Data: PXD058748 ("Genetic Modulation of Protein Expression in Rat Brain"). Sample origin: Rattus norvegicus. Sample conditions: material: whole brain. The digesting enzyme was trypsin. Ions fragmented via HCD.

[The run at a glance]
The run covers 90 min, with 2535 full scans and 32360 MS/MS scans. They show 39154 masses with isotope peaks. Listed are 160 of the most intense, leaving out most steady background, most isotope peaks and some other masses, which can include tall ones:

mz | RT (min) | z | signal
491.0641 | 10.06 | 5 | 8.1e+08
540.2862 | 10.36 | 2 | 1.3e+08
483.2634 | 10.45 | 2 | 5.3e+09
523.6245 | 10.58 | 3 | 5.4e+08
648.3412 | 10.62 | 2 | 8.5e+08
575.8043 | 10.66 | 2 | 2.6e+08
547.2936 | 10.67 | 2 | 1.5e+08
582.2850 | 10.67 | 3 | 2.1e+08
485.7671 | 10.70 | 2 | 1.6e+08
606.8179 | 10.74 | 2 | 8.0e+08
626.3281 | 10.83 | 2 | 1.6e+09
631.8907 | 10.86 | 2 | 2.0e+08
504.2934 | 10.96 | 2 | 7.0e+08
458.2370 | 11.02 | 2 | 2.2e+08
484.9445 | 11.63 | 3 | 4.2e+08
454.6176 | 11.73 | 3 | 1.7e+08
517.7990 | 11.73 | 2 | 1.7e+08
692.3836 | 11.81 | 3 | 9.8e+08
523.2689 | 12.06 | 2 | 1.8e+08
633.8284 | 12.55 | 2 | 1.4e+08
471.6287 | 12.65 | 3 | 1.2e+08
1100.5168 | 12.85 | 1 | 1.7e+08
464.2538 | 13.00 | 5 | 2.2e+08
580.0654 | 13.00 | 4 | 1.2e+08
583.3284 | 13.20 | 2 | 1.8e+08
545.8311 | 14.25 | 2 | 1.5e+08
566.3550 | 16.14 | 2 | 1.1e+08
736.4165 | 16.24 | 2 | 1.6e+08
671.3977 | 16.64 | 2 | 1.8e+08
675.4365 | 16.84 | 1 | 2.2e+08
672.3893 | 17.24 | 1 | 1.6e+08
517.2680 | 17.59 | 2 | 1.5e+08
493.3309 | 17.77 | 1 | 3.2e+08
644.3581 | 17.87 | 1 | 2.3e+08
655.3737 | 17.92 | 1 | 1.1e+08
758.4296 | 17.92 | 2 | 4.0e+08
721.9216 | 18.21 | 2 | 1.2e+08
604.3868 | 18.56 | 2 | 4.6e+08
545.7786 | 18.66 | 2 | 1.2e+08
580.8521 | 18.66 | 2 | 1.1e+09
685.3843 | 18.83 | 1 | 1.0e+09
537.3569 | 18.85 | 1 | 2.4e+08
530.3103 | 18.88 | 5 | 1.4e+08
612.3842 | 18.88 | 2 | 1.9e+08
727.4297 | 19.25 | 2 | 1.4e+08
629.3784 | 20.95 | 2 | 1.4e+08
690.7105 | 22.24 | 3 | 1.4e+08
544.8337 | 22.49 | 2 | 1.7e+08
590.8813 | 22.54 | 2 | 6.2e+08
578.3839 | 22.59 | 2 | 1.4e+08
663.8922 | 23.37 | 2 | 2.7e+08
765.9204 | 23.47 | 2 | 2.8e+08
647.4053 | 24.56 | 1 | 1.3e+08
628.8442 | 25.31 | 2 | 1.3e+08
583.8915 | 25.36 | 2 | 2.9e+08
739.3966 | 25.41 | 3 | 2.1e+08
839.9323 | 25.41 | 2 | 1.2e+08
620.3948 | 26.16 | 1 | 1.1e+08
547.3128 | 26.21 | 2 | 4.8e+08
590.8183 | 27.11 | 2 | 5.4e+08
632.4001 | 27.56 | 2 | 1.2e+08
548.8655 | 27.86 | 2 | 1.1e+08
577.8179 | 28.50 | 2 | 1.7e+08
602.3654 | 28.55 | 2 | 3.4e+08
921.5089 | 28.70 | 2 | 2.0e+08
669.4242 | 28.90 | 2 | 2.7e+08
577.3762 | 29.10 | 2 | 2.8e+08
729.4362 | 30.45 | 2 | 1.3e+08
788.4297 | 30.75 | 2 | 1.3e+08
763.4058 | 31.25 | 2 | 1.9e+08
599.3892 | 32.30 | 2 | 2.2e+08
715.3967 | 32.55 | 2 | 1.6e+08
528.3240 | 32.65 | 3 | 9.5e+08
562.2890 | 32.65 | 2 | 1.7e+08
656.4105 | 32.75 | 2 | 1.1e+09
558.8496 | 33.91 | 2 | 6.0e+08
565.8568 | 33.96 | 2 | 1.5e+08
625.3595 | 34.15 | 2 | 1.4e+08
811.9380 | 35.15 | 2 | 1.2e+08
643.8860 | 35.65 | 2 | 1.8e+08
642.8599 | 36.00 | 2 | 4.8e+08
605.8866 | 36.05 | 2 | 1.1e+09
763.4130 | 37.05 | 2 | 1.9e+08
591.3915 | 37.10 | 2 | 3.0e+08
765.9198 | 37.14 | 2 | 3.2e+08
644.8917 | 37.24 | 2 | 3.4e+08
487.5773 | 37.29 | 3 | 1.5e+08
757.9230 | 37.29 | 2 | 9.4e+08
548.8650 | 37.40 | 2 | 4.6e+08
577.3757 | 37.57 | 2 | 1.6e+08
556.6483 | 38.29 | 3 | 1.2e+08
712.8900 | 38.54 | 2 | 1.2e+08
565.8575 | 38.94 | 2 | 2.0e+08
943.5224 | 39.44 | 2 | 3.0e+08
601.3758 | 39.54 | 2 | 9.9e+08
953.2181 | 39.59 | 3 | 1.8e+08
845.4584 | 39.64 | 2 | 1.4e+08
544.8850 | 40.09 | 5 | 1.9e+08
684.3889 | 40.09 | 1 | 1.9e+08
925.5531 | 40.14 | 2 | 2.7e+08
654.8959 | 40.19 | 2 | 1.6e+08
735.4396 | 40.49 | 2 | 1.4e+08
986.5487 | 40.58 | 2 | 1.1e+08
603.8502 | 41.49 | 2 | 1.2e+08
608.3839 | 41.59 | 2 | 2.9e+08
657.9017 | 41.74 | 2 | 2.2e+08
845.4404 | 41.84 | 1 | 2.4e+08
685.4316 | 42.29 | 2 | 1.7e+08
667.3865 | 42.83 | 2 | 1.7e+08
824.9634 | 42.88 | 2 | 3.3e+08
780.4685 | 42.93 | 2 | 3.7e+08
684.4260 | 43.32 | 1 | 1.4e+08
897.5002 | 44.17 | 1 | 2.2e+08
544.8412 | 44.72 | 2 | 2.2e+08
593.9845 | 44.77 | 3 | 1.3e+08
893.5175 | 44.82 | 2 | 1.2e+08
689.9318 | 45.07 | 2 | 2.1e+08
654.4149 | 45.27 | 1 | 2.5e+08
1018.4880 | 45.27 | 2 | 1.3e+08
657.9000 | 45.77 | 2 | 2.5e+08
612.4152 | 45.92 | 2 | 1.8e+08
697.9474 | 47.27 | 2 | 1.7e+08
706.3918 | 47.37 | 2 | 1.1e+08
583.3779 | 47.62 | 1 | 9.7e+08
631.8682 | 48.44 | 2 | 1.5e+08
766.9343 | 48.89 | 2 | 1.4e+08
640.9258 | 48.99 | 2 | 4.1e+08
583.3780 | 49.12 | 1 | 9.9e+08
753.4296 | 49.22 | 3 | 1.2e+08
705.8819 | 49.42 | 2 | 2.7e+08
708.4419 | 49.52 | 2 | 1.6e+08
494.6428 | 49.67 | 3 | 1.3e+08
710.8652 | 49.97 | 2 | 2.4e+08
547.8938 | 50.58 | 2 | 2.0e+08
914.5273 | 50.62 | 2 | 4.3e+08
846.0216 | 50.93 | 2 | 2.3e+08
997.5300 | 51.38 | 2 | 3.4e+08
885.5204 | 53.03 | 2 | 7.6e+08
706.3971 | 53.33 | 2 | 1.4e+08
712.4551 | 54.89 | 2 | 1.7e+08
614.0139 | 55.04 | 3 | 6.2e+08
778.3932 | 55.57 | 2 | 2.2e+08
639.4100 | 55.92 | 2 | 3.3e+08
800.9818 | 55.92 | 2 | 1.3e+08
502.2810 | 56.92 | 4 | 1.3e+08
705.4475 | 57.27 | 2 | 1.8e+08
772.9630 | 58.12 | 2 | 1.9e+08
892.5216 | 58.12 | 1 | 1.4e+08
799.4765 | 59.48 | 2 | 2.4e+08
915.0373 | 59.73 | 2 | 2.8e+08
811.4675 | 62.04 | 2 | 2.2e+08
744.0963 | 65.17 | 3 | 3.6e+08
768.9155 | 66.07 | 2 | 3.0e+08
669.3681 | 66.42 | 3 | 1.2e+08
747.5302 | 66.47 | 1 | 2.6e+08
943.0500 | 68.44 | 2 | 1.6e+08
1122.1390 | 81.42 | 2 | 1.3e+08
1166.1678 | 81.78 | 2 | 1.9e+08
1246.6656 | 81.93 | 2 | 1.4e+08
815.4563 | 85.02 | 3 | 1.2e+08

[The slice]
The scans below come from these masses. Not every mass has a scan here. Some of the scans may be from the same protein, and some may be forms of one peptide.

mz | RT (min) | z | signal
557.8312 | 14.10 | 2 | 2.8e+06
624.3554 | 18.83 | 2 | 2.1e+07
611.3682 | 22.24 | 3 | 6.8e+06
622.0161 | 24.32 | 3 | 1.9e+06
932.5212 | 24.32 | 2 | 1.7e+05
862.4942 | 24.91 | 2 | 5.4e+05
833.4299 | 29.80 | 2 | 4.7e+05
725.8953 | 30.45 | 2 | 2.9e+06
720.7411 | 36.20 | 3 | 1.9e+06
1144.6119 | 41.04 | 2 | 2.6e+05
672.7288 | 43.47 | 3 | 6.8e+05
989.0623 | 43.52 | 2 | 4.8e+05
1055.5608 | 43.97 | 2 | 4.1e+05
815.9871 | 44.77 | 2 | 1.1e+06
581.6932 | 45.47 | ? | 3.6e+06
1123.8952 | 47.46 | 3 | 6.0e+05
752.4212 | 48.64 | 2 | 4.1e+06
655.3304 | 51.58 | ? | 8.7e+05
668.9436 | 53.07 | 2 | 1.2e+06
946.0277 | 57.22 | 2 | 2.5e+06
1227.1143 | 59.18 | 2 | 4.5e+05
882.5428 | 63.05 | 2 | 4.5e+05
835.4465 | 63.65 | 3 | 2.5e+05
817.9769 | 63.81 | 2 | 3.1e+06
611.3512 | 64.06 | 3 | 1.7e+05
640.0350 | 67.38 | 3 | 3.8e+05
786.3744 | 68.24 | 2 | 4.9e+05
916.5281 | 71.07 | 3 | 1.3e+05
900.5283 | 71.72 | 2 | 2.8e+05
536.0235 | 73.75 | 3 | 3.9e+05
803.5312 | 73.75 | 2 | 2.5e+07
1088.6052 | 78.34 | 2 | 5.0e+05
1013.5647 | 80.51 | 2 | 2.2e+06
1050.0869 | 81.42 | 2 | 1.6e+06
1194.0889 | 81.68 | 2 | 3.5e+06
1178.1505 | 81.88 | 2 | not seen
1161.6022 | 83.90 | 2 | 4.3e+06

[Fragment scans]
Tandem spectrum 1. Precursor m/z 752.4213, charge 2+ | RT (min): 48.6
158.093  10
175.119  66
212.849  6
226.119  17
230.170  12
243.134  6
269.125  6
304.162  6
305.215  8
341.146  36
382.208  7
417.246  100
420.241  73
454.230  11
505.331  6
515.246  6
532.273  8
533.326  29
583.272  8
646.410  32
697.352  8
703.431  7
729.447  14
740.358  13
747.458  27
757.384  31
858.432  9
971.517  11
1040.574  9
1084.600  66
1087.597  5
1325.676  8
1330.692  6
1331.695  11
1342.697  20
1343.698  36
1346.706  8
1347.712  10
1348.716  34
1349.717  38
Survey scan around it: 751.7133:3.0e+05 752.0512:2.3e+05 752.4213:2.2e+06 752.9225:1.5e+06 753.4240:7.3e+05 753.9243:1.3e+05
Annotation: 175.12 (y1 +R); 304.16 (y2 +E); 417.25 (y3 +L); 532.27 (y4 +D); 757.38 (y6 +PQ); 858.43 (y7 +T); 971.52 (y8 +L); 1084.60 (y9 +I); 420.24 (b1 +(+304.21)-D); 533.33 (b2 +I); 646.41 (b3 +L); 747.46 (b4 +T); 1087.60 (b7 +PQD); 158.09 (y1-17); 515.25 (y4-17); 740.36 (y6-17); 729.45 (b4-18); 505.33 (a2); 226.12 (int PQ); 243.13 (int LE); 341.15 (int PQD); 454.23 (int PQDL); 583.27 (int PQDLE); 305.22 (tag ion)
Candidate sequences: {"(+304.21)-DILTPQDLER": "confident, 99%"}
Protein: Pyridine nucleotide-disulfide oxidoreductase domain-containing protein 2 (Pyroxd2, Q68FT3)

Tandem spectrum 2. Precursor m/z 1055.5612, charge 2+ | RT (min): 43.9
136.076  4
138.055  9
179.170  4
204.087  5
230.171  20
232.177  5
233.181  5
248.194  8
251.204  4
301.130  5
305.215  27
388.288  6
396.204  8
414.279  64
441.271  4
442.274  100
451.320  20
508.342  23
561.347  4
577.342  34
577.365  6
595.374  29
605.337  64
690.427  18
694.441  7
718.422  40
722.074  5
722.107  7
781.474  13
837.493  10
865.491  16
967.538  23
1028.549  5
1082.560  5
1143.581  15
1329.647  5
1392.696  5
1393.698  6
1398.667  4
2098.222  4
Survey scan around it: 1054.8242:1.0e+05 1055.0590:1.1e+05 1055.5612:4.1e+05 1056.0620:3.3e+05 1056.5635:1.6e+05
Annotation: 451.32 (y1 +K(+304.21)); 508.34 (y2 +G); 595.37 (y3 +S); 694.44 (y4 +V); 781.47 (y5 +S); 967.54 (y7 +GE); 1082.56 (y8 +D); 1392.70 (y10 +FY); 442.27 (b1 +(+304.21)-H); 605.34 (b2 +Y); 718.42 (b3 +L); 865.49 (b4 +F); 1028.55 (b5 +Y); 1143.58 (b6 +D); 1329.65 (b8 +GE); 577.37 (y3-18); 1398.67 (b9-18); 414.28 (a1); 577.34 (a2); 690.43 (a3); 837.49 (a4); 136.08 (imm. Y); 305.22 (tag ion); 1393.70 (y10 M+1)
Candidate sequences: {"(+304.21)-HYLFYDGESVSGK(+304.21)": "confident, 99%"}
Protein: Vacuolar protein sorting-associated protein 26A (Vps26a, Q6AY86)

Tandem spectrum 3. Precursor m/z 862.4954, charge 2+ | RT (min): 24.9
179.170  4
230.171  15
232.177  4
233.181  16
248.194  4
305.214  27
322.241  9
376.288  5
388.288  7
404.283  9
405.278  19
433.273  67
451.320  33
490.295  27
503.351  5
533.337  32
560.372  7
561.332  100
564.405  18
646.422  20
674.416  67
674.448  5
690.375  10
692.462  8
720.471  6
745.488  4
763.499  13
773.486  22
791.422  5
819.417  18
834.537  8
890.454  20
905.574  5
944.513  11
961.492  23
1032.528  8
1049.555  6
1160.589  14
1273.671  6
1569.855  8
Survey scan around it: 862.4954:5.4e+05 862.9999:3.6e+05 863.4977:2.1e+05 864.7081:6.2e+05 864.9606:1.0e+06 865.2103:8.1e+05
Annotation: 451.32 (y1 +K(+304.21)); 564.41 (y2 +L); 692.46 (y3 +Q); 763.50 (y4 +A); 834.54 (y5 +A); 905.57 (y6 +A); 433.27 (b1 +(+304.21)-Q); 561.33 (b2 +Q); 690.38 (b3 +E); 819.42 (b4 +E); 890.45 (b5 +A); 961.49 (b6 +A); 1032.53 (b7 +A); 1160.59 (b8 +Q); 1273.67 (b9 +L); 674.45 (y3-18); 745.49 (y4-18); 405.28 (a1); 533.34 (a2); 791.42 (a4); 305.21 (tag ion)
Candidate sequences: {"(+304.21)-QQEEAAAQLK(+304.21)": "confident, 99%"}
Protein: UPF2, regulator of nonsense mediated mRNA decay (Upf2, A0ABK0L3P4)

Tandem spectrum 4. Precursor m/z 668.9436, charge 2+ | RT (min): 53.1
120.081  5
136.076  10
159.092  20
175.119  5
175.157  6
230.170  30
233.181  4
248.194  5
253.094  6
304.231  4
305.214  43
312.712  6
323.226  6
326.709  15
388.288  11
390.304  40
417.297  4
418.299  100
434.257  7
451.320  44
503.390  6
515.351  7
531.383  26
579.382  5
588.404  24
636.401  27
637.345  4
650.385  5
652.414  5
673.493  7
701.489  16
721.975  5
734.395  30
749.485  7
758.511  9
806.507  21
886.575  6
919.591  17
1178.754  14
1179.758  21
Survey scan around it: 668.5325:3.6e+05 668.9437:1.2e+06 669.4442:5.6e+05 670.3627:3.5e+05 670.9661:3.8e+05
Annotation: 451.32 (y1 +K(+304.21)); 579.38 (y2 +Q); 636.40 (y3 +G); 749.49 (y4 +L); 806.51 (y5 +G); 919.59 (y6 +L); 418.30 (b1 +(+304.21)-L); 531.38 (b2 +L); 588.40 (b3 +G); 701.49 (b4 +L); 758.51 (b5 +G); 886.58 (b6 +Q); 390.30 (a1); 503.39 (a2); 673.49 (a4); 305.21 (tag ion)
Candidate sequences: {"(+304.21)-LLGLGQK(+304.21)": "probable, 90%"}
Protein: Nuclear autoantigenic sperm protein (Nasp, Q66HD3)

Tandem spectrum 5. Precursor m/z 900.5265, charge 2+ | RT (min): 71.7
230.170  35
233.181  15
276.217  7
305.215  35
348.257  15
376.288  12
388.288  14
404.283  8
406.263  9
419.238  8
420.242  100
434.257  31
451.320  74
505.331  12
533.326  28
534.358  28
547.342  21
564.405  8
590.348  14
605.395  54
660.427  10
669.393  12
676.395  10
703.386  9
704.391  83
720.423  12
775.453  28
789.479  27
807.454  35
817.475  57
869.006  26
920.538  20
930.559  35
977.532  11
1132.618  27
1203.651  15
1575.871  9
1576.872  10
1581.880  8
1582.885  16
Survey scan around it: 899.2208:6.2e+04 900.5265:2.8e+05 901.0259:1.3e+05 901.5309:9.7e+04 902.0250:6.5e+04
Annotation: 451.32 (y1 +K(+304.21)); 564.41 (y2 +L); 434.26 (b1 +(+304.21)-E); 547.34 (b2 +I); 660.43 (b3 +I); 775.45 (b4 +D); 977.53 (b6 +MA); 406.26 (a1); 305.22 (tag ion)
Candidate sequences: {"(+304.21)-EIIDMASTALK(+304.21)": "confident, 99%"}
Protein: A-kinase anchor protein 6 (Akap6, Q9WVC7)

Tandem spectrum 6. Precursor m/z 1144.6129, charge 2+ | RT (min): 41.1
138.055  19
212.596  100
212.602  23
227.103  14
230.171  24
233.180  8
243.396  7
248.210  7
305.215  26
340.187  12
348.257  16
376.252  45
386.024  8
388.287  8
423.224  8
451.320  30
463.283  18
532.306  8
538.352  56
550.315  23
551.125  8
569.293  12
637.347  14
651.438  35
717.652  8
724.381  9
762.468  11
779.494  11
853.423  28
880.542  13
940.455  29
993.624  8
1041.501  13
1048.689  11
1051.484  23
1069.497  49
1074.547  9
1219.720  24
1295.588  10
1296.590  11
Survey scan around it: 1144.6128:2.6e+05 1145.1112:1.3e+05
Annotation: 451.32 (y1 +K(+304.21)); 538.35 (y2 +S); 651.44 (y3 +L); 779.49 (y4 +Q); 880.54 (y5 +T); 993.62 (y6 +L); 1219.72 (y8 +PE); 376.25 (b1 +(+304.21)-A); 463.28 (b2 +S); 550.32 (b3 +S); 637.35 (b4 +S); 724.38 (b5 +S); 853.42 (b6 +E); 940.46 (b7 +S); 1069.50 (b8 +E); 1295.59 (b10 +PE); 762.47 (y4-17); 532.31 (b3-18); 1051.48 (b8-18); 348.26 (a1); 1041.50 (a8); 227.10 (int EP); 340.19 (int PEL); 569.29 (int PELTQ); 305.22 (tag ion); 1296.59 (b10 M+1)
Candidate sequences: {"(+304.21)-ASSSSESEPELTQLSK(+304.21)": "confident, 99%"}
Protein: Ankyrin 2 (Ank2, A0A0G2KAS9)

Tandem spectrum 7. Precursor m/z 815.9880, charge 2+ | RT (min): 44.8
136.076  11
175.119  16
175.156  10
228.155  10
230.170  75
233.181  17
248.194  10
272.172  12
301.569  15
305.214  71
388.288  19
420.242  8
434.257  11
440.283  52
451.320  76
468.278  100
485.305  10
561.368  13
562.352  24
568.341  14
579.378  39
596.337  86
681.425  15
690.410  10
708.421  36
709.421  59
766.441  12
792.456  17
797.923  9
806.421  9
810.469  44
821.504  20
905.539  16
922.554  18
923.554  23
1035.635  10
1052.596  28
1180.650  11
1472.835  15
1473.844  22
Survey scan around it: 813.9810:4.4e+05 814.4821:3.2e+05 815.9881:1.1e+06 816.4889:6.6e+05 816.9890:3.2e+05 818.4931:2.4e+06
Annotation: 451.32 (y1 +K(+304.21)); 579.38 (y2 +Q); 708.42 (y3 +E); 821.50 (y4 +L); 922.55 (y5 +T); 1035.64 (y6 +L); 468.28 (b1 +(+304.21)-Y); 596.34 (b2 +Q); 709.42 (b3 +L); 810.47 (b4 +T); 923.55 (b5 +L); 1052.60 (b6 +E); 1180.65 (b7 +Q); 561.37 (y2-18); 562.35 (y2-17); 690.41 (y3-18); 792.46 (b4-18); 905.54 (b5-18); 440.28 (a1); 568.34 (a2); 681.43 (a3); 136.08 (imm. Y); 305.21 (tag ion)
Candidate sequences: {"(+304.21)-YQLTLEQK(+304.21)": "confident, 99%"}
Protein: RUN domain-containing protein 3B (Rundc3b, Q3B7K9)

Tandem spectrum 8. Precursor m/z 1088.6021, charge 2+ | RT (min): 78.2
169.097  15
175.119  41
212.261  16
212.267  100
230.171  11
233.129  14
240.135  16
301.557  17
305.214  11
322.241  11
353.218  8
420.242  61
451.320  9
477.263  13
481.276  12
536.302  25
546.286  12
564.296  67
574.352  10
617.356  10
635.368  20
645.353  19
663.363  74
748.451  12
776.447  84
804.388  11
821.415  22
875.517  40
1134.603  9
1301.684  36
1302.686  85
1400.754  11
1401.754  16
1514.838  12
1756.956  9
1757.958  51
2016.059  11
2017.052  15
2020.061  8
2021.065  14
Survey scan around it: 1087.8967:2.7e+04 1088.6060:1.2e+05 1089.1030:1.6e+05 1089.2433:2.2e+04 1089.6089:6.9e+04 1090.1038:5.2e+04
Annotation: 175.12 (y1 +R); 821.42 (y7); 1301.68 (y12); 1400.75 (y13 +V); 1756.96 (y17); 420.24 (b1 +(+304.21)-D); 477.26 (b2 +G); 564.30 (b3 +S); 663.36 (b4 +V); 776.45 (b5 +L); 875.52 (b6 +V); 804.39 (y7-17); 546.29 (b3-18); 645.35 (b4-18); 536.30 (a3); 635.37 (a4); 748.45 (a5); 169.10 (int PA); 240.14 (int PAA); 353.22 (int PAAL); 481.28 (int PAALQ); 305.21 (tag ion); 1401.75 (y13 M+1)
Candidate sequences: {"(+304.21)-DGSVLVPAALQPYLGTDR": "probable, 90%"}
Protein: Serine--tRNA ligase, mitochondrial (Sars2, D3ZM09)

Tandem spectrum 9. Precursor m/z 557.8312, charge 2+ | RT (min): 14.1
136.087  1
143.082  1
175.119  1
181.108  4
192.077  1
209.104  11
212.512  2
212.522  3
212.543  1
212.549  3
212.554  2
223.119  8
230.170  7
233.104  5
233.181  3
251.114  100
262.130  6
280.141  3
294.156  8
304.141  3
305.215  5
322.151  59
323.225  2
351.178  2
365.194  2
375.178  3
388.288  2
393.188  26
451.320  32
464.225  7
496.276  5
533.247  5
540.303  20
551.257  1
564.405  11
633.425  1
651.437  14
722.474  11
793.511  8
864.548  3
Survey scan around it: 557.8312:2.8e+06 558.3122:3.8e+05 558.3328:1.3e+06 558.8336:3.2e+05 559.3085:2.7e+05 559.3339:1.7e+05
Annotation: 451.32 (y1 +K(+304.21)); 564.41 (y2 +I); 651.44 (y3 +S); 722.47 (y4 +A); 793.51 (y5 +A); 864.55 (y6 +A); 251.11 (b2 +(+42.01)-AH); 322.15 (b3 +A); 393.19 (b4 +A); 464.23 (b5 +A); 551.26 (b6 +S); 633.43 (y3-18); 233.10 (b2-18); 304.14 (b3-18); 375.18 (b4-18); 533.25 (b6-18); 223.12 (a2); 294.16 (a3); 365.19 (a4); 143.08 (int AA); 181.11 (int HA-28); 209.10 (int HA); 280.14 (int HAA); 351.18 (int HAAA); 305.22 (tag ion)
Candidate sequences: {"(+42.01)-AHAAASIK(+304.21)": "confident, 99%"}
Protein: Ankyrin 2 (Ank2, A0A0G2KAS9)

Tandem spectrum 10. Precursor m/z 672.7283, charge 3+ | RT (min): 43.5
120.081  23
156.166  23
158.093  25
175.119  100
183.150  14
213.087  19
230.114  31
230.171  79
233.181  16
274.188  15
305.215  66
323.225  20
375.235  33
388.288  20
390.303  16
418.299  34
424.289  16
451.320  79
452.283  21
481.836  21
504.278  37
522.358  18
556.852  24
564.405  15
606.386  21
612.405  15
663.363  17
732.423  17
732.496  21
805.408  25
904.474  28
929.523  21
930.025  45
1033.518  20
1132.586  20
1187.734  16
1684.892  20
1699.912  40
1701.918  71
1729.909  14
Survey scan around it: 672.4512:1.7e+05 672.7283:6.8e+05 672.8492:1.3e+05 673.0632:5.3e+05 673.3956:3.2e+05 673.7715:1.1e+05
Annotation: 175.12 (y1 +R); 274.19 (y2 +V); 375.24 (y3 +T); 504.28 (y4 +E); 805.41 (y7 +ATE); 904.47 (y8 +V); 1033.52 (y9 +E); 1132.59 (y10 +V); 452.28 (b1 +(+304.21)-F); 556.85 (b4^2 +K(+304.21)VE); 606.39 (b5^2 +V); 158.09 (y1-17); 424.29 (a1); 120.08 (imm. F); 305.22 (tag ion)
Candidate sequences: {"(+304.21)-FK(+304.21)VEVATEETVR": "confident, 99%"}
Protein: Isoform L of Band 4.1-like protein 1 (Epb41l1, Q9WTP0-2) (or a close relative)

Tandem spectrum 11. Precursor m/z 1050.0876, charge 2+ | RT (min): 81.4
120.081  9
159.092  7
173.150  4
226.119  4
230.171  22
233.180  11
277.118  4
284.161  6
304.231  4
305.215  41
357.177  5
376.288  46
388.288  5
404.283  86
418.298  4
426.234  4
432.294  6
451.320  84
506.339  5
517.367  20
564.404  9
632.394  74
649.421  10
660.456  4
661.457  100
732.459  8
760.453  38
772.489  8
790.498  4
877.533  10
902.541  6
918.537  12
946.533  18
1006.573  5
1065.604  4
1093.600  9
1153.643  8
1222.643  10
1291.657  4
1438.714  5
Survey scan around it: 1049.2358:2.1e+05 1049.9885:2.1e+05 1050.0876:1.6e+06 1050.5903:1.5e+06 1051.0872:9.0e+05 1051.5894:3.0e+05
Annotation: 451.32 (y1 +K(+304.21)); 564.40 (y2 +L); 661.46 (y3 +P); 790.50 (y4 +E); 877.53 (y5 +S); 1006.57 (y6 +E); 1153.64 (y7 +F); 404.28 (b1 +(+304.21)-V); 517.37 (b2 +L); 632.39 (b3 +D); 760.45 (b4 +Q); 946.53 (b5 +W); 1093.60 (b6 +F); 1222.64 (b7 +E); 1438.71 (b9 +SE); 772.49 (y4-18); 1291.66 (b8-18); 376.29 (a1); 732.46 (a4); 918.54 (a5); 1065.60 (a6); 277.12 (int FE); 357.18 (int LDQ); 120.08 (imm. F); 159.09 (imm. W); 305.22 (tag ion)
Candidate sequences: {"(+304.21)-VLDQWFESEPLK(+304.21)": "confident, 99%"}
Protein: Pyridine nucleotide-disulfide oxidoreductase domain-containing protein 2 (Pyroxd2, Q68FT3)

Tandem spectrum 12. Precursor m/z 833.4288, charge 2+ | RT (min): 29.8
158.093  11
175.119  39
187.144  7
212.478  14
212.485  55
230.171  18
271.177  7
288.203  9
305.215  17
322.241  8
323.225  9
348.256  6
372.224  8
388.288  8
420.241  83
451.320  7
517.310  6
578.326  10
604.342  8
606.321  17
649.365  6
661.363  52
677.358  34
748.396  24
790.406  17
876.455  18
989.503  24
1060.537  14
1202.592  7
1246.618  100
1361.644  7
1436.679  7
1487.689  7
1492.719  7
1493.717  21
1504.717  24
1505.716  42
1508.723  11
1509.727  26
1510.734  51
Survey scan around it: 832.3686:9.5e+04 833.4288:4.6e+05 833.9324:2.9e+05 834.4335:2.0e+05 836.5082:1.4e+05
Annotation: 175.12 (y1 +R); 288.20 (y2 +L); 517.31 (y5 +GAT); 604.34 (y6 +S); 661.36 (y7 +G); 790.41 (y8 +E); 989.50 (y10 +AQ); 1060.54 (y11 +A); 1246.62 (y12 +W); 420.24 (b1 +(+304.21)-D); 606.32 (b2 +W); 677.36 (b3 +A); 748.40 (b4 +A); 876.46 (b5 +Q); 158.09 (y1-17); 271.18 (y2-17); 372.22 (y3-17); 578.33 (a2); 649.37 (a3); 305.22 (tag ion)
Candidate sequences: {"(+304.21)-DWAAQEGSGATLR": "confident, 99%"}
Protein: Death domain-containing membrane protein NRADD (Nradd, Q8K5A9)

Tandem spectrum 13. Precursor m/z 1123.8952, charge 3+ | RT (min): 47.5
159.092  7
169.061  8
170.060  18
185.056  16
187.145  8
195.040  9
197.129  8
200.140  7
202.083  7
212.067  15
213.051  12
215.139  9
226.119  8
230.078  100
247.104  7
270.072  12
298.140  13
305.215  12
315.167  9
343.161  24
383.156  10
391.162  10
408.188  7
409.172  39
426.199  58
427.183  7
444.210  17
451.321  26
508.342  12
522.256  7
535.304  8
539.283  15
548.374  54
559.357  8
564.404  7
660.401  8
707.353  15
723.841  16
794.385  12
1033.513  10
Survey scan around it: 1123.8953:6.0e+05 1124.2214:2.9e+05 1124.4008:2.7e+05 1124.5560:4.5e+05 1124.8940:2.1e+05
Annotation: 451.32 (y1 +K(+304.21)); 508.34 (y2 +G); 535.30 (b2 +(+304.21)-TE); 707.35 (b4 +GD); 794.39 (b5 +S); 1033.51 (b8 +PAA); 305.22 (tag ion)
Candidate sequences: {"(+304.21)-TEGDSPAAALSPQM(+15.99)HQESVQQDFSGK(+304.21)": "possible, 60%"}
Protein: Ankyrin 2 (Ank2, A0A0G2KAS9), if the peptide is right

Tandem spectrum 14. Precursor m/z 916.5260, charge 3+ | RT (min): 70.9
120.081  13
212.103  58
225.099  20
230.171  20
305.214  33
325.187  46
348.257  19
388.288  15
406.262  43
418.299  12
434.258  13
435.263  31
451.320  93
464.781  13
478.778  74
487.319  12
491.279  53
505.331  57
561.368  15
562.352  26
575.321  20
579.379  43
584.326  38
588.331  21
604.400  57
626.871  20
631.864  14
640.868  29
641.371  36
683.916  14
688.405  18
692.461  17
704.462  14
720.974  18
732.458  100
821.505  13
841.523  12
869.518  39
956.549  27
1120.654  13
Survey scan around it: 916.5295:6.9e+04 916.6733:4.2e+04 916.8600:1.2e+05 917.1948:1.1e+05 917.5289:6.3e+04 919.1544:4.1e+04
Annotation: 451.32 (y1 +K(+304.21)); 579.38 (y2 +Q); 692.46 (y3 +I); 821.51 (y4 +E); 1120.65 (y7 +GIE); 406.26 (b1 +(+304.21)-T); 505.33 (b2 +V); 604.40 (b3 +V); 732.46 (b4 +Q); 869.52 (b5 +H); 435.26 (b5^2); 956.55 (b6 +S); 478.78 (b6^2); 584.33 (b8^2 +PN); 640.87 (b9^2 +L); 561.37 (y2-18); 562.35 (y2-17); 487.32 (b2-18); 575.32 (b8-18^2); 631.86 (b9-18^2); 688.41 (b10-18^2); 704.46 (a4); 841.52 (a5); 212.10 (int PN); 225.10 (int HS); 325.19 (int PNL); 120.08 (imm. F); 305.21 (tag ion); 641.37 (b9^2 M+1)
Candidate sequences: {"(+304.21)-TVVQHSPNLIFSGIEEIQK(+304.21)": "confident, 99%"}
Protein: Integrin alpha-1 (Itga1, P18614)

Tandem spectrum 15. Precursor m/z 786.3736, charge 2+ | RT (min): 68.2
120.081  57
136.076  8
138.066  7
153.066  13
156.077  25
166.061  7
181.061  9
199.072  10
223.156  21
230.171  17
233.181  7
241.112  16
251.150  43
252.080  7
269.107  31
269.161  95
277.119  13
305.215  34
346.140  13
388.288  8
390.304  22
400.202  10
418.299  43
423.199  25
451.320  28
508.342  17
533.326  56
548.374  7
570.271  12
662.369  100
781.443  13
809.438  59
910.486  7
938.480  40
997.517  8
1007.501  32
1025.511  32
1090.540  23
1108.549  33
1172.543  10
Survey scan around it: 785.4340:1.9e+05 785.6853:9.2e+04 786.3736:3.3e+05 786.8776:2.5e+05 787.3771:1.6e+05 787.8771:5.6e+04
Annotation: 269.16 (y2 +HL); 400.20 (y3 +M); 418.30 (b1 +(+304.21)-I); 533.33 (b2 +D); 662.37 (b3 +E); 809.44 (b4 +F); 938.48 (b5 +E); 1025.51 (b6 +S); 1172.54 (b7 +M(+15.99)); 251.15 (y2-18); 570.27 (y5-64); 1007.50 (b6-18); 1108.55 (b7-64); 390.30 (a1); 781.44 (a4); 910.49 (a5); 997.52 (a6); 241.11 (int MH-28); 269.11 (int MH); 277.12 (int EF); 120.08 (imm. F); 305.22 (tag ion)
Candidate sequences: {"(+304.21)-IDEFESM(+15.99)MHL": "confident, 98%"}
Protein: Ermin (Ermn, Q5RJL0)

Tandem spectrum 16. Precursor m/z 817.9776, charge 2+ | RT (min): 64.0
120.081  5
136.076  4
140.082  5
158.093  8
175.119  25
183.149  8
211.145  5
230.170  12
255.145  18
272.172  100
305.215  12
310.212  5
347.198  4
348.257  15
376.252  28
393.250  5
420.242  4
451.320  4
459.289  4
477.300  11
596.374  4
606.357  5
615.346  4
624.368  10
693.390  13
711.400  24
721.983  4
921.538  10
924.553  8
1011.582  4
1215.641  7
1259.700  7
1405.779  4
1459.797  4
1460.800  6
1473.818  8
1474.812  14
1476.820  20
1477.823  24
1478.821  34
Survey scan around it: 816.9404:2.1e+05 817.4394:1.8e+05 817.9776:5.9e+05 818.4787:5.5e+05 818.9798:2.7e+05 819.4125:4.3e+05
Annotation: 175.12 (y1 +R); 272.17 (y2 +P); 615.35 (y5 +TLE); 924.55 (y8 +PIV); 1011.58 (y9 +S); 1259.70 (y11 +TF); 376.25 (b1 +(+304.21)-A); 477.30 (b2 +T); 624.37 (b3 +F); 711.40 (b4 +S); 921.54 (b6 +PI); 158.09 (y1-17); 255.15 (y2-17); 459.29 (b2-18); 606.36 (b3-18); 693.39 (b4-18); 348.26 (a1); 596.37 (a3); 183.15 (int PI-28); 211.15 (int PI); 310.21 (int PIV); 120.08 (imm. F); 305.22 (tag ion)
Candidate sequences: {"(+304.21)-ATFSPIVTLEPR": "confident, 99%"}
Protein: Ankyrin 2 (Ank2, A0A0G2KAS9)

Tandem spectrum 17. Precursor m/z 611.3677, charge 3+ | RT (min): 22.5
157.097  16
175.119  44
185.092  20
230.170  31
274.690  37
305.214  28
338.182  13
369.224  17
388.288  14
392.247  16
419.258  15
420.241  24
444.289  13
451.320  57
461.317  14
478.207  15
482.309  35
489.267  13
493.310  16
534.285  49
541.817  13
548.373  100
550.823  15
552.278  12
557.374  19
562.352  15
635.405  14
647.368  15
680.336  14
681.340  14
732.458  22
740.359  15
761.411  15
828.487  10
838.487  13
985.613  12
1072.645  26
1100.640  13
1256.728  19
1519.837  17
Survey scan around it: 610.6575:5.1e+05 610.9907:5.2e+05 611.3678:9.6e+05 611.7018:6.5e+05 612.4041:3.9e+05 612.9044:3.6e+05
Annotation: 451.32 (y1 +K(+304.21)); 548.37 (y2 +P); 274.69 (y2^2); 635.41 (y3 +S); 732.46 (y4 +P); 461.32 (b1 +(+304.21)-R); 1100.64 (b8); 550.82 (b8^2); 557.37 (b2-17); 828.49 (b5-17); 541.82 (b8-18^2); 1072.65 (a8); 305.21 (tag ion)
Candidate sequences: {"(+304.21)-RLPSSPASPSPK(+304.21)": "probable, 90%"}
Protein: Isoform L of Band 4.1-like protein 1 (Epb41l1, Q9WTP0-2) (or a close relative)

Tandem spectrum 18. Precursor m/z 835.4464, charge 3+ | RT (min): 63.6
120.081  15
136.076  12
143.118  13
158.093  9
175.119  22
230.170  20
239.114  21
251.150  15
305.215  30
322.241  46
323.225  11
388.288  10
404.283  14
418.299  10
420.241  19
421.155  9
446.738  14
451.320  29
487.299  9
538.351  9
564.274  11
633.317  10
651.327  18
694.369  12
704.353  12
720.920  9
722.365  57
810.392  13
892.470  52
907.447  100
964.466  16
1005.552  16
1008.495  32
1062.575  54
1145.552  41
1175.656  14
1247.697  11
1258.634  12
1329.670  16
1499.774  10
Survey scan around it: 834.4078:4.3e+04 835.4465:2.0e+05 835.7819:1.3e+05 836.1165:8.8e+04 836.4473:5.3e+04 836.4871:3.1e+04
Annotation: 175.12 (y1 +R); 487.30 (y4 +AQI); 810.39 (y6 +C(+57.02)Y); 907.45 (y7 +P); 1008.50 (y8 +T); 1145.55 (y9 +H); 1258.63 (y10 +L); 1329.67 (y11 +A); 1499.77 (y13 +GI); 420.24 (b1 +(+304.21)-D); 651.33 (b4 +SGS); 722.37 (b5 +A); 892.47 (b7 +LG); 1005.55 (b8 +L); 1062.58 (b9 +G); 1175.66 (b10 +I); 158.09 (y1-17); 564.27 (y9-18^2); 633.32 (b4-18); 704.35 (b5-18); 694.37 (a5); 239.11 (int HT); 251.15 (int LH); 421.16 (int PC(+57.02)Y); 136.08 (imm. Y); 305.22 (tag ion)
Candidate sequences: {"(+304.21)-DSGSALGLGIALHTPC(+57.02)YAQIR": "confident, 99%"}
Protein: Glucose-6-phosphatase 3 (G6pc3, Q6AZ83)

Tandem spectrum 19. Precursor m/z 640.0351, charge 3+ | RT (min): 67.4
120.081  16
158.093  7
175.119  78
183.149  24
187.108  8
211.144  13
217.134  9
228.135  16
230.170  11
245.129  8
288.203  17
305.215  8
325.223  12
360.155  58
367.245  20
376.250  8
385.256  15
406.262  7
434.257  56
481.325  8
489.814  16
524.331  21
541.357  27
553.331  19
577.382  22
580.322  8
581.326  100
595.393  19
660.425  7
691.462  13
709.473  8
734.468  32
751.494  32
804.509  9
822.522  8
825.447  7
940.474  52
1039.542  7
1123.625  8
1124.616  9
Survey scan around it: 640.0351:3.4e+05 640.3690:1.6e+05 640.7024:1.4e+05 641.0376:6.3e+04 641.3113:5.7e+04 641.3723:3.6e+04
Annotation: 175.12 (y1 +R); 541.36 (y4 +PLR); 751.49 (y6 +PI); 376.25 (y6^2); 489.81 (y8^2 +VQ); 434.26 (b1 +(+304.21)-E); 581.33 (b2 +F); 825.45 (b4 +PF); 940.47 (b5 +D); 1039.54 (b6 +V); 158.09 (y1-17); 524.33 (y4-17); 734.47 (y6-17); 406.26 (a1); 553.33 (a2); 183.15 (int PI-28); 211.14 (int PI); 217.13 (int FP-28); 228.14 (int VQ); 245.13 (int FP); 360.16 (int PFD); 367.25 (int PLR); 577.38 (int PIPLR); 120.08 (imm. F); 305.22 (tag ion)
Candidate sequences: {"(+304.21)-EFPFDVQPIPLRR": "confident, 99%"}
Protein: Axin interactor, dorsalization-associated protein (Aida, B1WBV1)

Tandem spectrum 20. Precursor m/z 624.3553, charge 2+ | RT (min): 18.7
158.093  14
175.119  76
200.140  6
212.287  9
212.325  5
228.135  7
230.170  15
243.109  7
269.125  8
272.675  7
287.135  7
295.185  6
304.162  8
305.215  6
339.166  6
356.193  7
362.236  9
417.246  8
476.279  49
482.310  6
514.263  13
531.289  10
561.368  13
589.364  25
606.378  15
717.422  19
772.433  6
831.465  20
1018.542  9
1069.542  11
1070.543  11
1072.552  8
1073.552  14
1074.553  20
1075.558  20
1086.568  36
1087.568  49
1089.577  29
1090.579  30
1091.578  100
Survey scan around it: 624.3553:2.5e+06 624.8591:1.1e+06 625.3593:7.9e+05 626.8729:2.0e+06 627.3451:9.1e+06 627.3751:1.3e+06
Annotation: 175.12 (y1 +R); 304.16 (y2 +E); 417.25 (y3 +L); 531.29 (y4 +N); 772.43 (y6 +LQ); 362.24 (b1 +(+304.21)-G); 476.28 (b2 +N); 589.36 (b3 +L); 717.42 (b4 +Q); 831.47 (b5 +N); 158.09 (y1-17); 287.14 (y2-17); 514.26 (y4-17); 561.37 (a3); 356.19 (int NLQ); 305.22 (tag ion)
Candidate sequences: {"(+304.21)-GNLQNLER": "confident, 99%"}
Protein: V-type proton ATPase subunit C 1 (Atp6v1c1, Q5FVI6)

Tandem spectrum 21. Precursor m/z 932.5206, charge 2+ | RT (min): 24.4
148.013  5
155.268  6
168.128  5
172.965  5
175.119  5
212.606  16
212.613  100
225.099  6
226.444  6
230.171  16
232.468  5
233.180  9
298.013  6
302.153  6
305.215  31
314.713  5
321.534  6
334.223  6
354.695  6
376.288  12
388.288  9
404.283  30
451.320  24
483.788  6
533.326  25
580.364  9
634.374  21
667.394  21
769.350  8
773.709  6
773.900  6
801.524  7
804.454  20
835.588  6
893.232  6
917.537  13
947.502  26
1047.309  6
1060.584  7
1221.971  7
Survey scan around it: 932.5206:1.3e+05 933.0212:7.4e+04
Annotation: 451.32 (y1 +K(+304.21)); 580.36 (y2 +E); 667.39 (y3 +S); 804.45 (y4 +H); 917.54 (y5 +I); 404.28 (b1 +(+304.21)-V); 533.33 (b2 +E); 634.37 (b3 +T); 947.50 (b6 +PTD); 1060.58 (b7 +I); 376.29 (a1); 305.22 (tag ion)
Candidate sequences: {"(+304.21)-VETPTDIHSEK(+304.21)": "confident, 99%"}
Protein: Ankyrin 2 (Ank2, A0A0G2KAS9)

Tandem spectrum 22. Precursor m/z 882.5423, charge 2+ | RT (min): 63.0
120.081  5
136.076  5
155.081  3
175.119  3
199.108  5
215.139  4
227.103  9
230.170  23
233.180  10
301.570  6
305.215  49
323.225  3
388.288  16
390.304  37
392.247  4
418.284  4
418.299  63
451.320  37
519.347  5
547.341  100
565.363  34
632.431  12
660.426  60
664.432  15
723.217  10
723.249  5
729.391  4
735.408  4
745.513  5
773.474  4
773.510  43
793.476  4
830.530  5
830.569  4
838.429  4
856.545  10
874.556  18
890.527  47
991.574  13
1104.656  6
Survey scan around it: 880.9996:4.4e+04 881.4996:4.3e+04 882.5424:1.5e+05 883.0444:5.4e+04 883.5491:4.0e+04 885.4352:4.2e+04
Annotation: 451.32 (y1 +K(+304.21)); 565.36 (y2 +N); 664.43 (y3 +V); 793.48 (y4 +E); 890.53 (y5 +P); 991.57 (y6 +T); 1104.66 (y7 +L); 418.30 (b1 +(+304.21)-I); 547.34 (b2 +E); 660.43 (b3 +I); 773.51 (b4 +L); 874.56 (b5 +T); 856.55 (b5-18); 390.30 (a1); 519.35 (a2); 632.43 (a3); 745.51 (a4); 199.11 (int TP); 215.14 (int LT); 227.10 (int PE); 305.22 (tag ion)
Candidate sequences: {"(+304.21)-IEILTPEVNK(+304.21)": "confident, 99%"}
Protein: Pre-mRNA-splicing factor 18 (Prpf18, Q9JKB8)

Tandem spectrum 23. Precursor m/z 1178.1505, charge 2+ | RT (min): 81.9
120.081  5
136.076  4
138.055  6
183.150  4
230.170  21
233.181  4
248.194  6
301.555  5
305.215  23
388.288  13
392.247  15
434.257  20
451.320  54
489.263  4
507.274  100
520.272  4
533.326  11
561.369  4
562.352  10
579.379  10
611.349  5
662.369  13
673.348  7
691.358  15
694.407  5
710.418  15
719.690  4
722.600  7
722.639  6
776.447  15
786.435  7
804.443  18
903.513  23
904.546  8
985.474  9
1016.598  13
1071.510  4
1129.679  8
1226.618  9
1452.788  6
Annotation: 451.32 (y1 +K(+304.21)); 579.38 (y2 +Q); 710.42 (y3 +M); 985.47 (y5 +C(+57.02)D); 1226.62 (y7 +LQ); 1452.79 (y9 +LL); 392.25 (b1 +(+304.21)-S); 507.27 (b2 +D); 691.36 (b4 +PS); 804.44 (b5 +I); 903.51 (b6 +V); 1016.60 (b7 +L); 1129.68 (b8 +L); 561.37 (y2-18); 562.35 (y2-17); 489.26 (b2-18); 673.35 (b4-18); 786.44 (b5-18); 776.45 (a5); 305.22 (tag ion)
Candidate sequences: {"(+304.21)-SDPSIVLLLQC(+57.02)DMQK(+304.21)": "confident, 99%"}
Protein: Hippocalcin-like protein 4 (Hpcal4, P35332)

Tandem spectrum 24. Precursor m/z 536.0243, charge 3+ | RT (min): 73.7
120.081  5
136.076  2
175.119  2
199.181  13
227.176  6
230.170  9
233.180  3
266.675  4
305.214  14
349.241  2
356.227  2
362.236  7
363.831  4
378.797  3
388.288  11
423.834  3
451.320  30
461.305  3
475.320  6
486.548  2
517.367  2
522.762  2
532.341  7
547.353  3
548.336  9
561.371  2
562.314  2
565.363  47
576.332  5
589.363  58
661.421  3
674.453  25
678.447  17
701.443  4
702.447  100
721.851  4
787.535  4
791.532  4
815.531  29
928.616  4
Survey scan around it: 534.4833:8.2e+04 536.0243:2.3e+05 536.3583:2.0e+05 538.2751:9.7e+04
Annotation: 451.32 (y1 +K(+304.21)); 565.36 (y2 +N); 678.45 (y3 +I); 791.53 (y4 +L); 362.24 (b1 +(+304.21)-G); 475.32 (b2 +L); 532.34 (b3 +G); 589.36 (b4 +G); 702.45 (b5 +L); 815.53 (b6 +I); 928.62 (b7 +L); 547.35 (y2-18); 548.34 (y2-17); 661.42 (y3-17); 561.37 (a4); 674.45 (a5); 787.54 (a6); 199.18 (int LI-28); 227.18 (int LI); 305.21 (tag ion)
Candidate sequences: {"(+304.21)-GLGGLILINK(+304.21)": "confident, 99%"}
Protein: Isoaspartyl peptidase/L-asparaginase (Asrgl1, Q8VI04)

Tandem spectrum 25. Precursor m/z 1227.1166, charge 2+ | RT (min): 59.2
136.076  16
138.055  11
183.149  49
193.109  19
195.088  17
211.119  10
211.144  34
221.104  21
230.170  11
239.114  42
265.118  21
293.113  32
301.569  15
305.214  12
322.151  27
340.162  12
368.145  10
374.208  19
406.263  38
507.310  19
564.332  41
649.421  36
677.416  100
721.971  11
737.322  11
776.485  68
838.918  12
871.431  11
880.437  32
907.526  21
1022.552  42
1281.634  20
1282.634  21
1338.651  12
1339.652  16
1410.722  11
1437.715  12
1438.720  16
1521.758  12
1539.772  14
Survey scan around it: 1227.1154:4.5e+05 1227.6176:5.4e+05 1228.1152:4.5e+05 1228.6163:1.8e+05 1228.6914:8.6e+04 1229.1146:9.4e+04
Annotation: 368.15 (y3 +YEG); 406.26 (b1 +(+304.21)-T); 507.31 (b2 +T); 564.33 (b3 +G); 677.42 (b4 +I); 776.49 (b5 +V); 907.53 (b6 +M); 1022.55 (b7 +D); 1281.63 (b10 +SGD); 1338.65 (b11 +G); 1437.72 (b12 +V); 649.42 (a4); 183.15 (int PI-28); 211.12 (int TH-28); 211.14 (int PI); 221.10 (int TH-18); 239.11 (int TH); 265.12 (int YE-28); 293.11 (int YE); 322.15 (int THT-18); 340.16 (int THT); 374.21 (int PIY); 136.08 (imm. Y); 305.21 (tag ion); 1282.63 (b10 M+1); 1339.65 (b11 M+1); 1438.72 (b12 M+1)
Candidate sequences: {"(+304.21)-TTGIVMDSGDGVTHTVPIYEG": "confident, 99%"}
Protein: Actin, cytoplasmic 2 (Actg1, P63259) (or a close relative)

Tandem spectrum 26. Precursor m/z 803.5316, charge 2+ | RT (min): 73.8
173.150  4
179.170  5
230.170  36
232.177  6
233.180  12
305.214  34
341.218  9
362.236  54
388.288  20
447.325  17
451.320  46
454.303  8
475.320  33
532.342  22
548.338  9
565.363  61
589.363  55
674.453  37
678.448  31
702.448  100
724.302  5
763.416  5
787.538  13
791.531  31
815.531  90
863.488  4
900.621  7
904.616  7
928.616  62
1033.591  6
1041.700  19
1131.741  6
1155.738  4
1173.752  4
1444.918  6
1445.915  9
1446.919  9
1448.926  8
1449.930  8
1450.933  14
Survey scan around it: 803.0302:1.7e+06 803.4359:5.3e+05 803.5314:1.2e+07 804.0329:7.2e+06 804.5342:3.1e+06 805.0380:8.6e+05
Same neutral mass as scan 24, at another charge and at about the same time. The peaks in common include that scan's b4, b5, b6, b7, y1, y2, y3 and y4.
Annotation: 451.32 (y1 +K(+304.21)); 565.36 (y2 +N); 678.45 (y3 +I); 791.53 (y4 +L); 904.62 (y5 +I); 1131.74 (y8 +GGL); 362.24 (b1 +(+304.21)-G); 475.32 (b2 +L); 532.34 (b3 +G); 589.36 (b4 +G); 702.45 (b5 +L); 815.53 (b6 +I); 928.62 (b7 +L); 1041.70 (b8 +I); 1155.74 (b9 +N); 548.34 (y2-17); 447.33 (a2); 674.45 (a5); 787.54 (a6); 900.62 (a7); 341.22 (int LIN); 454.30 (int ILIN); 305.21 (tag ion)
Candidate sequences: {"(+304.21)-GLGGLILINK(+304.21)": "confident, 99%"}
Protein: Isoaspartyl peptidase/L-asparaginase (Asrgl1, Q8VI04)

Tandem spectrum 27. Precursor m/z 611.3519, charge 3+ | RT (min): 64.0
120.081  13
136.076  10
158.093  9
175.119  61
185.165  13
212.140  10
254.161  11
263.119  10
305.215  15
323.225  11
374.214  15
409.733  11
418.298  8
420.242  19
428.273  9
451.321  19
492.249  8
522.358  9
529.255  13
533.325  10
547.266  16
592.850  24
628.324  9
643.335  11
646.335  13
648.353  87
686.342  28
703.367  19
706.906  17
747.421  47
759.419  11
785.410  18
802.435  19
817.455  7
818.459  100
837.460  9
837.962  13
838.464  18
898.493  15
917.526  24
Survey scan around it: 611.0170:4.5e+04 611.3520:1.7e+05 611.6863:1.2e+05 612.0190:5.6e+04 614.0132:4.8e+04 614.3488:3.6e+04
Annotation: 175.12 (y1 +R); 428.27 (y3 +PR); 703.37 (y6 +GSM); 802.44 (y7 +V); 592.85 (y11^2); 706.91 (y13^2 +LD); 420.24 (b1 +(+304.21)-D); 533.33 (b2 +L); 648.35 (b3 +D); 747.42 (b4 +V); 818.46 (b5 +A); 917.53 (b6 +V); 158.09 (y1-17); 686.34 (y6-17); 785.41 (y7-17); 898.49 (y8-17); 254.16 (int PR); 305.22 (tag ion)
Candidate sequences: {"(+304.21)-DLDVAVLVGSMPRR": "confident, 99%"}
Protein: Malate dehydrogenase, cytoplasmic (Mdh1, O88989)

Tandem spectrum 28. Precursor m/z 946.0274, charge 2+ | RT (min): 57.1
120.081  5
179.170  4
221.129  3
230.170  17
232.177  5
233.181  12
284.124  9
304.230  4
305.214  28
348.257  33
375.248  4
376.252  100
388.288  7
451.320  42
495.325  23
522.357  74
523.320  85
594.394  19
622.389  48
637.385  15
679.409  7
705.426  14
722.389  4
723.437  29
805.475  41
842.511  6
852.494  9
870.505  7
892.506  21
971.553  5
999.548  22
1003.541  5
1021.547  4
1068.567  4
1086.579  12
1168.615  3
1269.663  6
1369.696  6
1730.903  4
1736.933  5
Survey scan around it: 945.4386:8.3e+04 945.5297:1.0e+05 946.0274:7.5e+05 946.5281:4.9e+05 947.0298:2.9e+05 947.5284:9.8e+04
Annotation: 451.32 (y1 +K(+304.21)); 522.36 (y2 +A); 637.39 (y3 +D); 999.55 (y6 +YQA); 1086.58 (y7 +S); 805.48 (b5); 892.51 (b6 +S); 1369.70 (b10); 1068.57 (y7-18); 305.21 (tag ion)
Candidate sequences: {"(+304.21)-RSVSASYQADAK(+304.21)": "probable, 90%"}
Protein: Delta(14)-sterol reductase LBR (Lbr, O08984)

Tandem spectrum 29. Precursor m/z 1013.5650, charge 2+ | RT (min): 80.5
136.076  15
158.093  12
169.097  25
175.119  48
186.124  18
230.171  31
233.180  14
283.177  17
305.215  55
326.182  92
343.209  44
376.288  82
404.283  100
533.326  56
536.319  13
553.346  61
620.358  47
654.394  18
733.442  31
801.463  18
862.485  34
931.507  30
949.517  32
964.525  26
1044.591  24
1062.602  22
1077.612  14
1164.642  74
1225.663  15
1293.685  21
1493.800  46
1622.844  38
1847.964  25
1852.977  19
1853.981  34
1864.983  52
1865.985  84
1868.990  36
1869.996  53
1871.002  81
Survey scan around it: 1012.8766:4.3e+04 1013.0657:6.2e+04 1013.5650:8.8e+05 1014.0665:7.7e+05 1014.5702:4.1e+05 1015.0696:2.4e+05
Annotation: 175.12 (y1 +R); 343.21 (y3 +PA); 553.35 (y5 +PI); 654.39 (y6 +T); 801.46 (y7 +F); 964.53 (y8 +Y); 1077.61 (y9 +L); 1164.64 (y10 +S); 1293.69 (y11 +E); 1493.80 (y13 +SL); 1622.84 (y14 +E); 404.28 (b1 +(+304.21)-V); 533.33 (b2 +E); 620.36 (b3 +S); 733.44 (b4 +L); 862.49 (b5 +E); 949.52 (b6 +S); 1062.60 (b7 +L); 1225.66 (b8 +Y); 158.09 (y1-17); 326.18 (y3-17); 536.32 (y5-17); 931.51 (b6-18); 1044.59 (b7-18); 376.29 (a1); 169.10 (int PA); 136.08 (imm. Y); 305.22 (tag ion)
Candidate sequences: {"(+304.21)-VESLESLYFTPIPAR": "confident, 99%"}
Protein: Nuclear mitotic apparatus protein 1 (Numa1, F1LW91)

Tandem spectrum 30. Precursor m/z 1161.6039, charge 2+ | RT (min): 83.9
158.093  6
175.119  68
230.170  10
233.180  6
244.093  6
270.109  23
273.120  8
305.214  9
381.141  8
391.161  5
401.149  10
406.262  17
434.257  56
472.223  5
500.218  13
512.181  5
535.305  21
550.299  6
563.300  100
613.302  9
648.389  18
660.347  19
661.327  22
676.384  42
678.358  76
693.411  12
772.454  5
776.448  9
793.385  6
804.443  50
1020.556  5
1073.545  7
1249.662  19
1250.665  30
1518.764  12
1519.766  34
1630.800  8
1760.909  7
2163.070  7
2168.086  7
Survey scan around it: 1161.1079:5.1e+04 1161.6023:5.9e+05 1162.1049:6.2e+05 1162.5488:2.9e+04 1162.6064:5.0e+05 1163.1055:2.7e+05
Annotation: 175.12 (y1 +R); 550.30 (y4 +FID); 678.36 (y5 +Q); 793.39 (y6 +D); 1249.66 (y10); 1518.76 (y13 +PGD); 434.26 (b1 +(+304.21)-E); 563.30 (b2 +E); 676.38 (b3 +I); 804.44 (b4 +Q); 1073.55 (b7 +PGD); 158.09 (y1-17); 273.12 (y2-17); 660.35 (y5-18); 661.33 (y5-17); 406.26 (a1); 535.31 (a2); 648.39 (a3); 776.45 (a4); 244.09 (int DQ); 270.11 (int PGD); 391.16 (int DQF); 401.15 (int PGDM); 500.22 (int PGDMV); 613.30 (int PGDMVI); 305.21 (tag ion); 1250.67 (y10 M+1)
Candidate sequences: {"(+304.21)-EEIQPGDMVIIDQFIDR": "confident, 99%"}
Protein: S-methyl-5'-thioadenosine phosphorylase (Mtap, A0A0G2K583)

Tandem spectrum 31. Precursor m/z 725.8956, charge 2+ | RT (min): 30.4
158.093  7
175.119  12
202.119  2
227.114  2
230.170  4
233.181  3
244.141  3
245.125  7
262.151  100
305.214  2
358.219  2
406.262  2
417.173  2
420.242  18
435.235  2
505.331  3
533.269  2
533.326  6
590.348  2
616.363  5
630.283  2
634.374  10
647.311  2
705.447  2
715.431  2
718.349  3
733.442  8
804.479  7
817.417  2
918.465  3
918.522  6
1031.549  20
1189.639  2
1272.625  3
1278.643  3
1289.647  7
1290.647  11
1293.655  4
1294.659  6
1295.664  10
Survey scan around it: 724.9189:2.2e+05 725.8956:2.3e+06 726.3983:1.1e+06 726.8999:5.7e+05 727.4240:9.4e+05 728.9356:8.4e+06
Annotation: 175.12 (y1 +R); 262.15 (y2 +S); 533.27 (y5 +VGD); 647.31 (y6 +N); 718.35 (y7 +A); 817.42 (y8 +V); 918.47 (y9 +T); 1031.55 (y10 +L); 420.24 (b1 +(+304.21)-D); 533.33 (b2 +L); 634.37 (b3 +T); 733.44 (b4 +V); 804.48 (b5 +A); 918.52 (b6 +N); 1189.64 (b9 +VGD); 158.09 (y1-17); 244.14 (y2-18); 245.13 (y2-17); 417.17 (y4-17); 630.28 (y6-17); 616.36 (b3-18); 715.43 (b4-18); 505.33 (a2); 705.45 (a4); 305.21 (tag ion)
Candidate sequences: {"(+304.21)-DLTVANVGDSR": "confident, 99%"}
Protein: Protein phosphatase 1L (Ppm1l, A6J5N2)

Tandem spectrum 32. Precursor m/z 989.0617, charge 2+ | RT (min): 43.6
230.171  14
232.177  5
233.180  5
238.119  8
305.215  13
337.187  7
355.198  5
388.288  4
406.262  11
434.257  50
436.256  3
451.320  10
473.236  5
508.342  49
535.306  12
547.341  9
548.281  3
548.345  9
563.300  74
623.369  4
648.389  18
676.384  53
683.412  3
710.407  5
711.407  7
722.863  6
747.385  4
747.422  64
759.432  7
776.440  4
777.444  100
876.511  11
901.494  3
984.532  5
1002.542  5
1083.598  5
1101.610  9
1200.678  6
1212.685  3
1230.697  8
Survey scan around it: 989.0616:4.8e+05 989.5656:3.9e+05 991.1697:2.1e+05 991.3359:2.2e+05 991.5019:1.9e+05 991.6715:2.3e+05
Annotation: 451.32 (y1 +K(+304.21)); 508.34 (y2 +G); 623.37 (y3 +D); 777.44 (y5 +PG); 876.51 (y6 +V); 1230.70 (y10); 434.26 (b1 +(+304.21)-E); 563.30 (b2 +E); 676.38 (b3 +I); 747.42 (b4 +A); 901.49 (b6 +PG); 1002.54 (b7 +T); 1101.61 (b8 +V); 1200.68 (b9 +V); 759.43 (y5-18); 1212.69 (y10-18); 984.53 (b7-18); 1083.60 (b8-18); 406.26 (a1); 535.31 (a2); 648.39 (a3); 355.20 (int PGTV); 305.22 (tag ion)
Candidate sequences: {"(+304.21)-EEIAPGTVVPGDGK(+304.21)": "confident, 99%"}
Protein: Eukaryotic translation initiation factor 4E nuclear import factor 1 (Eif4enif1, A0A8I6A9M0)

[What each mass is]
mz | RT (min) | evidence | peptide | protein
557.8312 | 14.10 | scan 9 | (+42.01)-AHAAASIK(+304.21) | Ank2
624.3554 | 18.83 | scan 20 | (+304.21)-GNLQNLER | Atp6v1c1
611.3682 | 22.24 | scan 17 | (+304.21)-RLPSSPASPSPK(+304.21) | Epb41l1 (or a close relative)
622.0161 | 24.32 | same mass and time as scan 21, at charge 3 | (+304.21)-VETPTDIHSEK(+304.21) | Ank2
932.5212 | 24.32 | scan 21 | (+304.21)-VETPTDIHSEK(+304.21) | Ank2
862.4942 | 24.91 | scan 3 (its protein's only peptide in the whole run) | (+304.21)-QQEEAAAQLK(+304.21) | Upf2 (rests on one peptide)
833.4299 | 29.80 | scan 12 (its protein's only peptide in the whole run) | (+304.21)-DWAAQEGSGATLR | Nradd (rests on one peptide)
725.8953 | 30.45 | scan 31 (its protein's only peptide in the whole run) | (+304.21)-DLTVANVGDSR | Ppm1l (rests on one peptide)
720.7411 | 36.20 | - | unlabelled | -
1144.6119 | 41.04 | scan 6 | (+304.21)-ASSSSESEPELTQLSK(+304.21) | Ank2
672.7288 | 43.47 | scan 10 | (+304.21)-FK(+304.21)VEVATEETVR | Epb41l1 (or a close relative)
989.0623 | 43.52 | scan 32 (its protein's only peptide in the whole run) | (+304.21)-EEIAPGTVVPGDGK(+304.21) | Eif4enif1 (rests on one peptide)
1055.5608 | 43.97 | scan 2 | (+304.21)-HYLFYDGESVSGK(+304.21) | Vps26a
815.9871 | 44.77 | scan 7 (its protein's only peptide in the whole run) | (+304.21)-YQLTLEQK(+304.21) | Rundc3b (rests on one peptide)
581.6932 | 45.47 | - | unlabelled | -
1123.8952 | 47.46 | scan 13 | (+304.21)-TEGDSPAAALSPQM(+15.99)HQESVQQDFSGK(+304.21) (uncertain) | Ank2, if the peptide is right
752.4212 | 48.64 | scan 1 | (+304.21)-DILTPQDLER | Pyroxd2
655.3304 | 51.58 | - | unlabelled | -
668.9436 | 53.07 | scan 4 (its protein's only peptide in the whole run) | (+304.21)-LLGLGQK(+304.21) | Nasp (rests on one peptide)
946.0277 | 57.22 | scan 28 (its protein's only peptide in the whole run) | (+304.21)-RSVSASYQADAK(+304.21) | Lbr (rests on one peptide)
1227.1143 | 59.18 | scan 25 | (+304.21)-TTGIVMDSGDGVTHTVPIYEG | Actg1 (or a close relative)
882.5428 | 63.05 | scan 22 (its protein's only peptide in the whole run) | (+304.21)-IEILTPEVNK(+304.21) | Prpf18 (rests on one peptide)
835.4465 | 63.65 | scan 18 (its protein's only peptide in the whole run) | (+304.21)-DSGSALGLGIALHTPC(+57.02)YAQIR | G6pc3 (rests on one peptide)
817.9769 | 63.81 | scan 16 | (+304.21)-ATFSPIVTLEPR | Ank2
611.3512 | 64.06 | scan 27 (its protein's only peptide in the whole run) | (+304.21)-DLDVAVLVGSMPRR | Mdh1 (rests on one peptide)
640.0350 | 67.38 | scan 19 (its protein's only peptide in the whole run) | (+304.21)-EFPFDVQPIPLRR | Aida (rests on one peptide)
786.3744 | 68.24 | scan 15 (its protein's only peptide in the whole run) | (+304.21)-IDEFESM(+15.99)MHL | Ermn (rests on one peptide)
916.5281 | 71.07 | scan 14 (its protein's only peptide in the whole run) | (+304.21)-TVVQHSPNLIFSGIEEIQK(+304.21) | Itga1 (rests on one peptide)
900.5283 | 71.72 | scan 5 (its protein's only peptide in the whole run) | (+304.21)-EIIDMASTALK(+304.21) | Akap6 (rests on one peptide)
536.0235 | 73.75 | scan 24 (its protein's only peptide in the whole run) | (+304.21)-GLGGLILINK(+304.21) | Asrgl1 (rests on one peptide)
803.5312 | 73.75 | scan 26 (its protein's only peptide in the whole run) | (+304.21)-GLGGLILINK(+304.21) | Asrgl1 (rests on one peptide)
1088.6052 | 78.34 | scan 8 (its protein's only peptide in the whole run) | (+304.21)-DGSVLVPAALQPYLGTDR | Sars2 (rests on one peptide)
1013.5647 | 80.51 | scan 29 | (+304.21)-VESLESLYFTPIPAR | Numa1
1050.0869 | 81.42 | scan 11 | (+304.21)-VLDQWFESEPLK(+304.21) | Pyroxd2
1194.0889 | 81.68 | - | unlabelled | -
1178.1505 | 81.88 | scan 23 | (+304.21)-SDPSIVLLLQC(+57.02)DMQK(+304.21) | Hpcal4
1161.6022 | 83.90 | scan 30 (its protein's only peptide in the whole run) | (+304.21)-EEIQPGDMVIIDQFIDR | Mtap (rests on one peptide)

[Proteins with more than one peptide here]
- Scans 1 and 11: 2 peptides of Pyridine nucleotide-disulfide oxidoreductase domain-containing protein 2 (Pyroxd2, Q68FT3). These scans cover residues 230-241 and 502-511 of its 581 residues.
- Scans 6, 9, 16 and 21: 4 peptides of Ankyrin 2 (Ank2, A0A0G2KAS9). These scans cover residues 2-9, 1229-1240, 2284-2294 and 2672-2687 of its 4013 residues. Scan 13 may belong here too.
- Scans 10 and 17: 2 peptides of Isoform L of Band 4.1-like protein 1 (Epb41l1, Q9WTP0-2). These scans cover residues 537-548 and 643-654 of its 1551 residues. Each could also come from a close relative.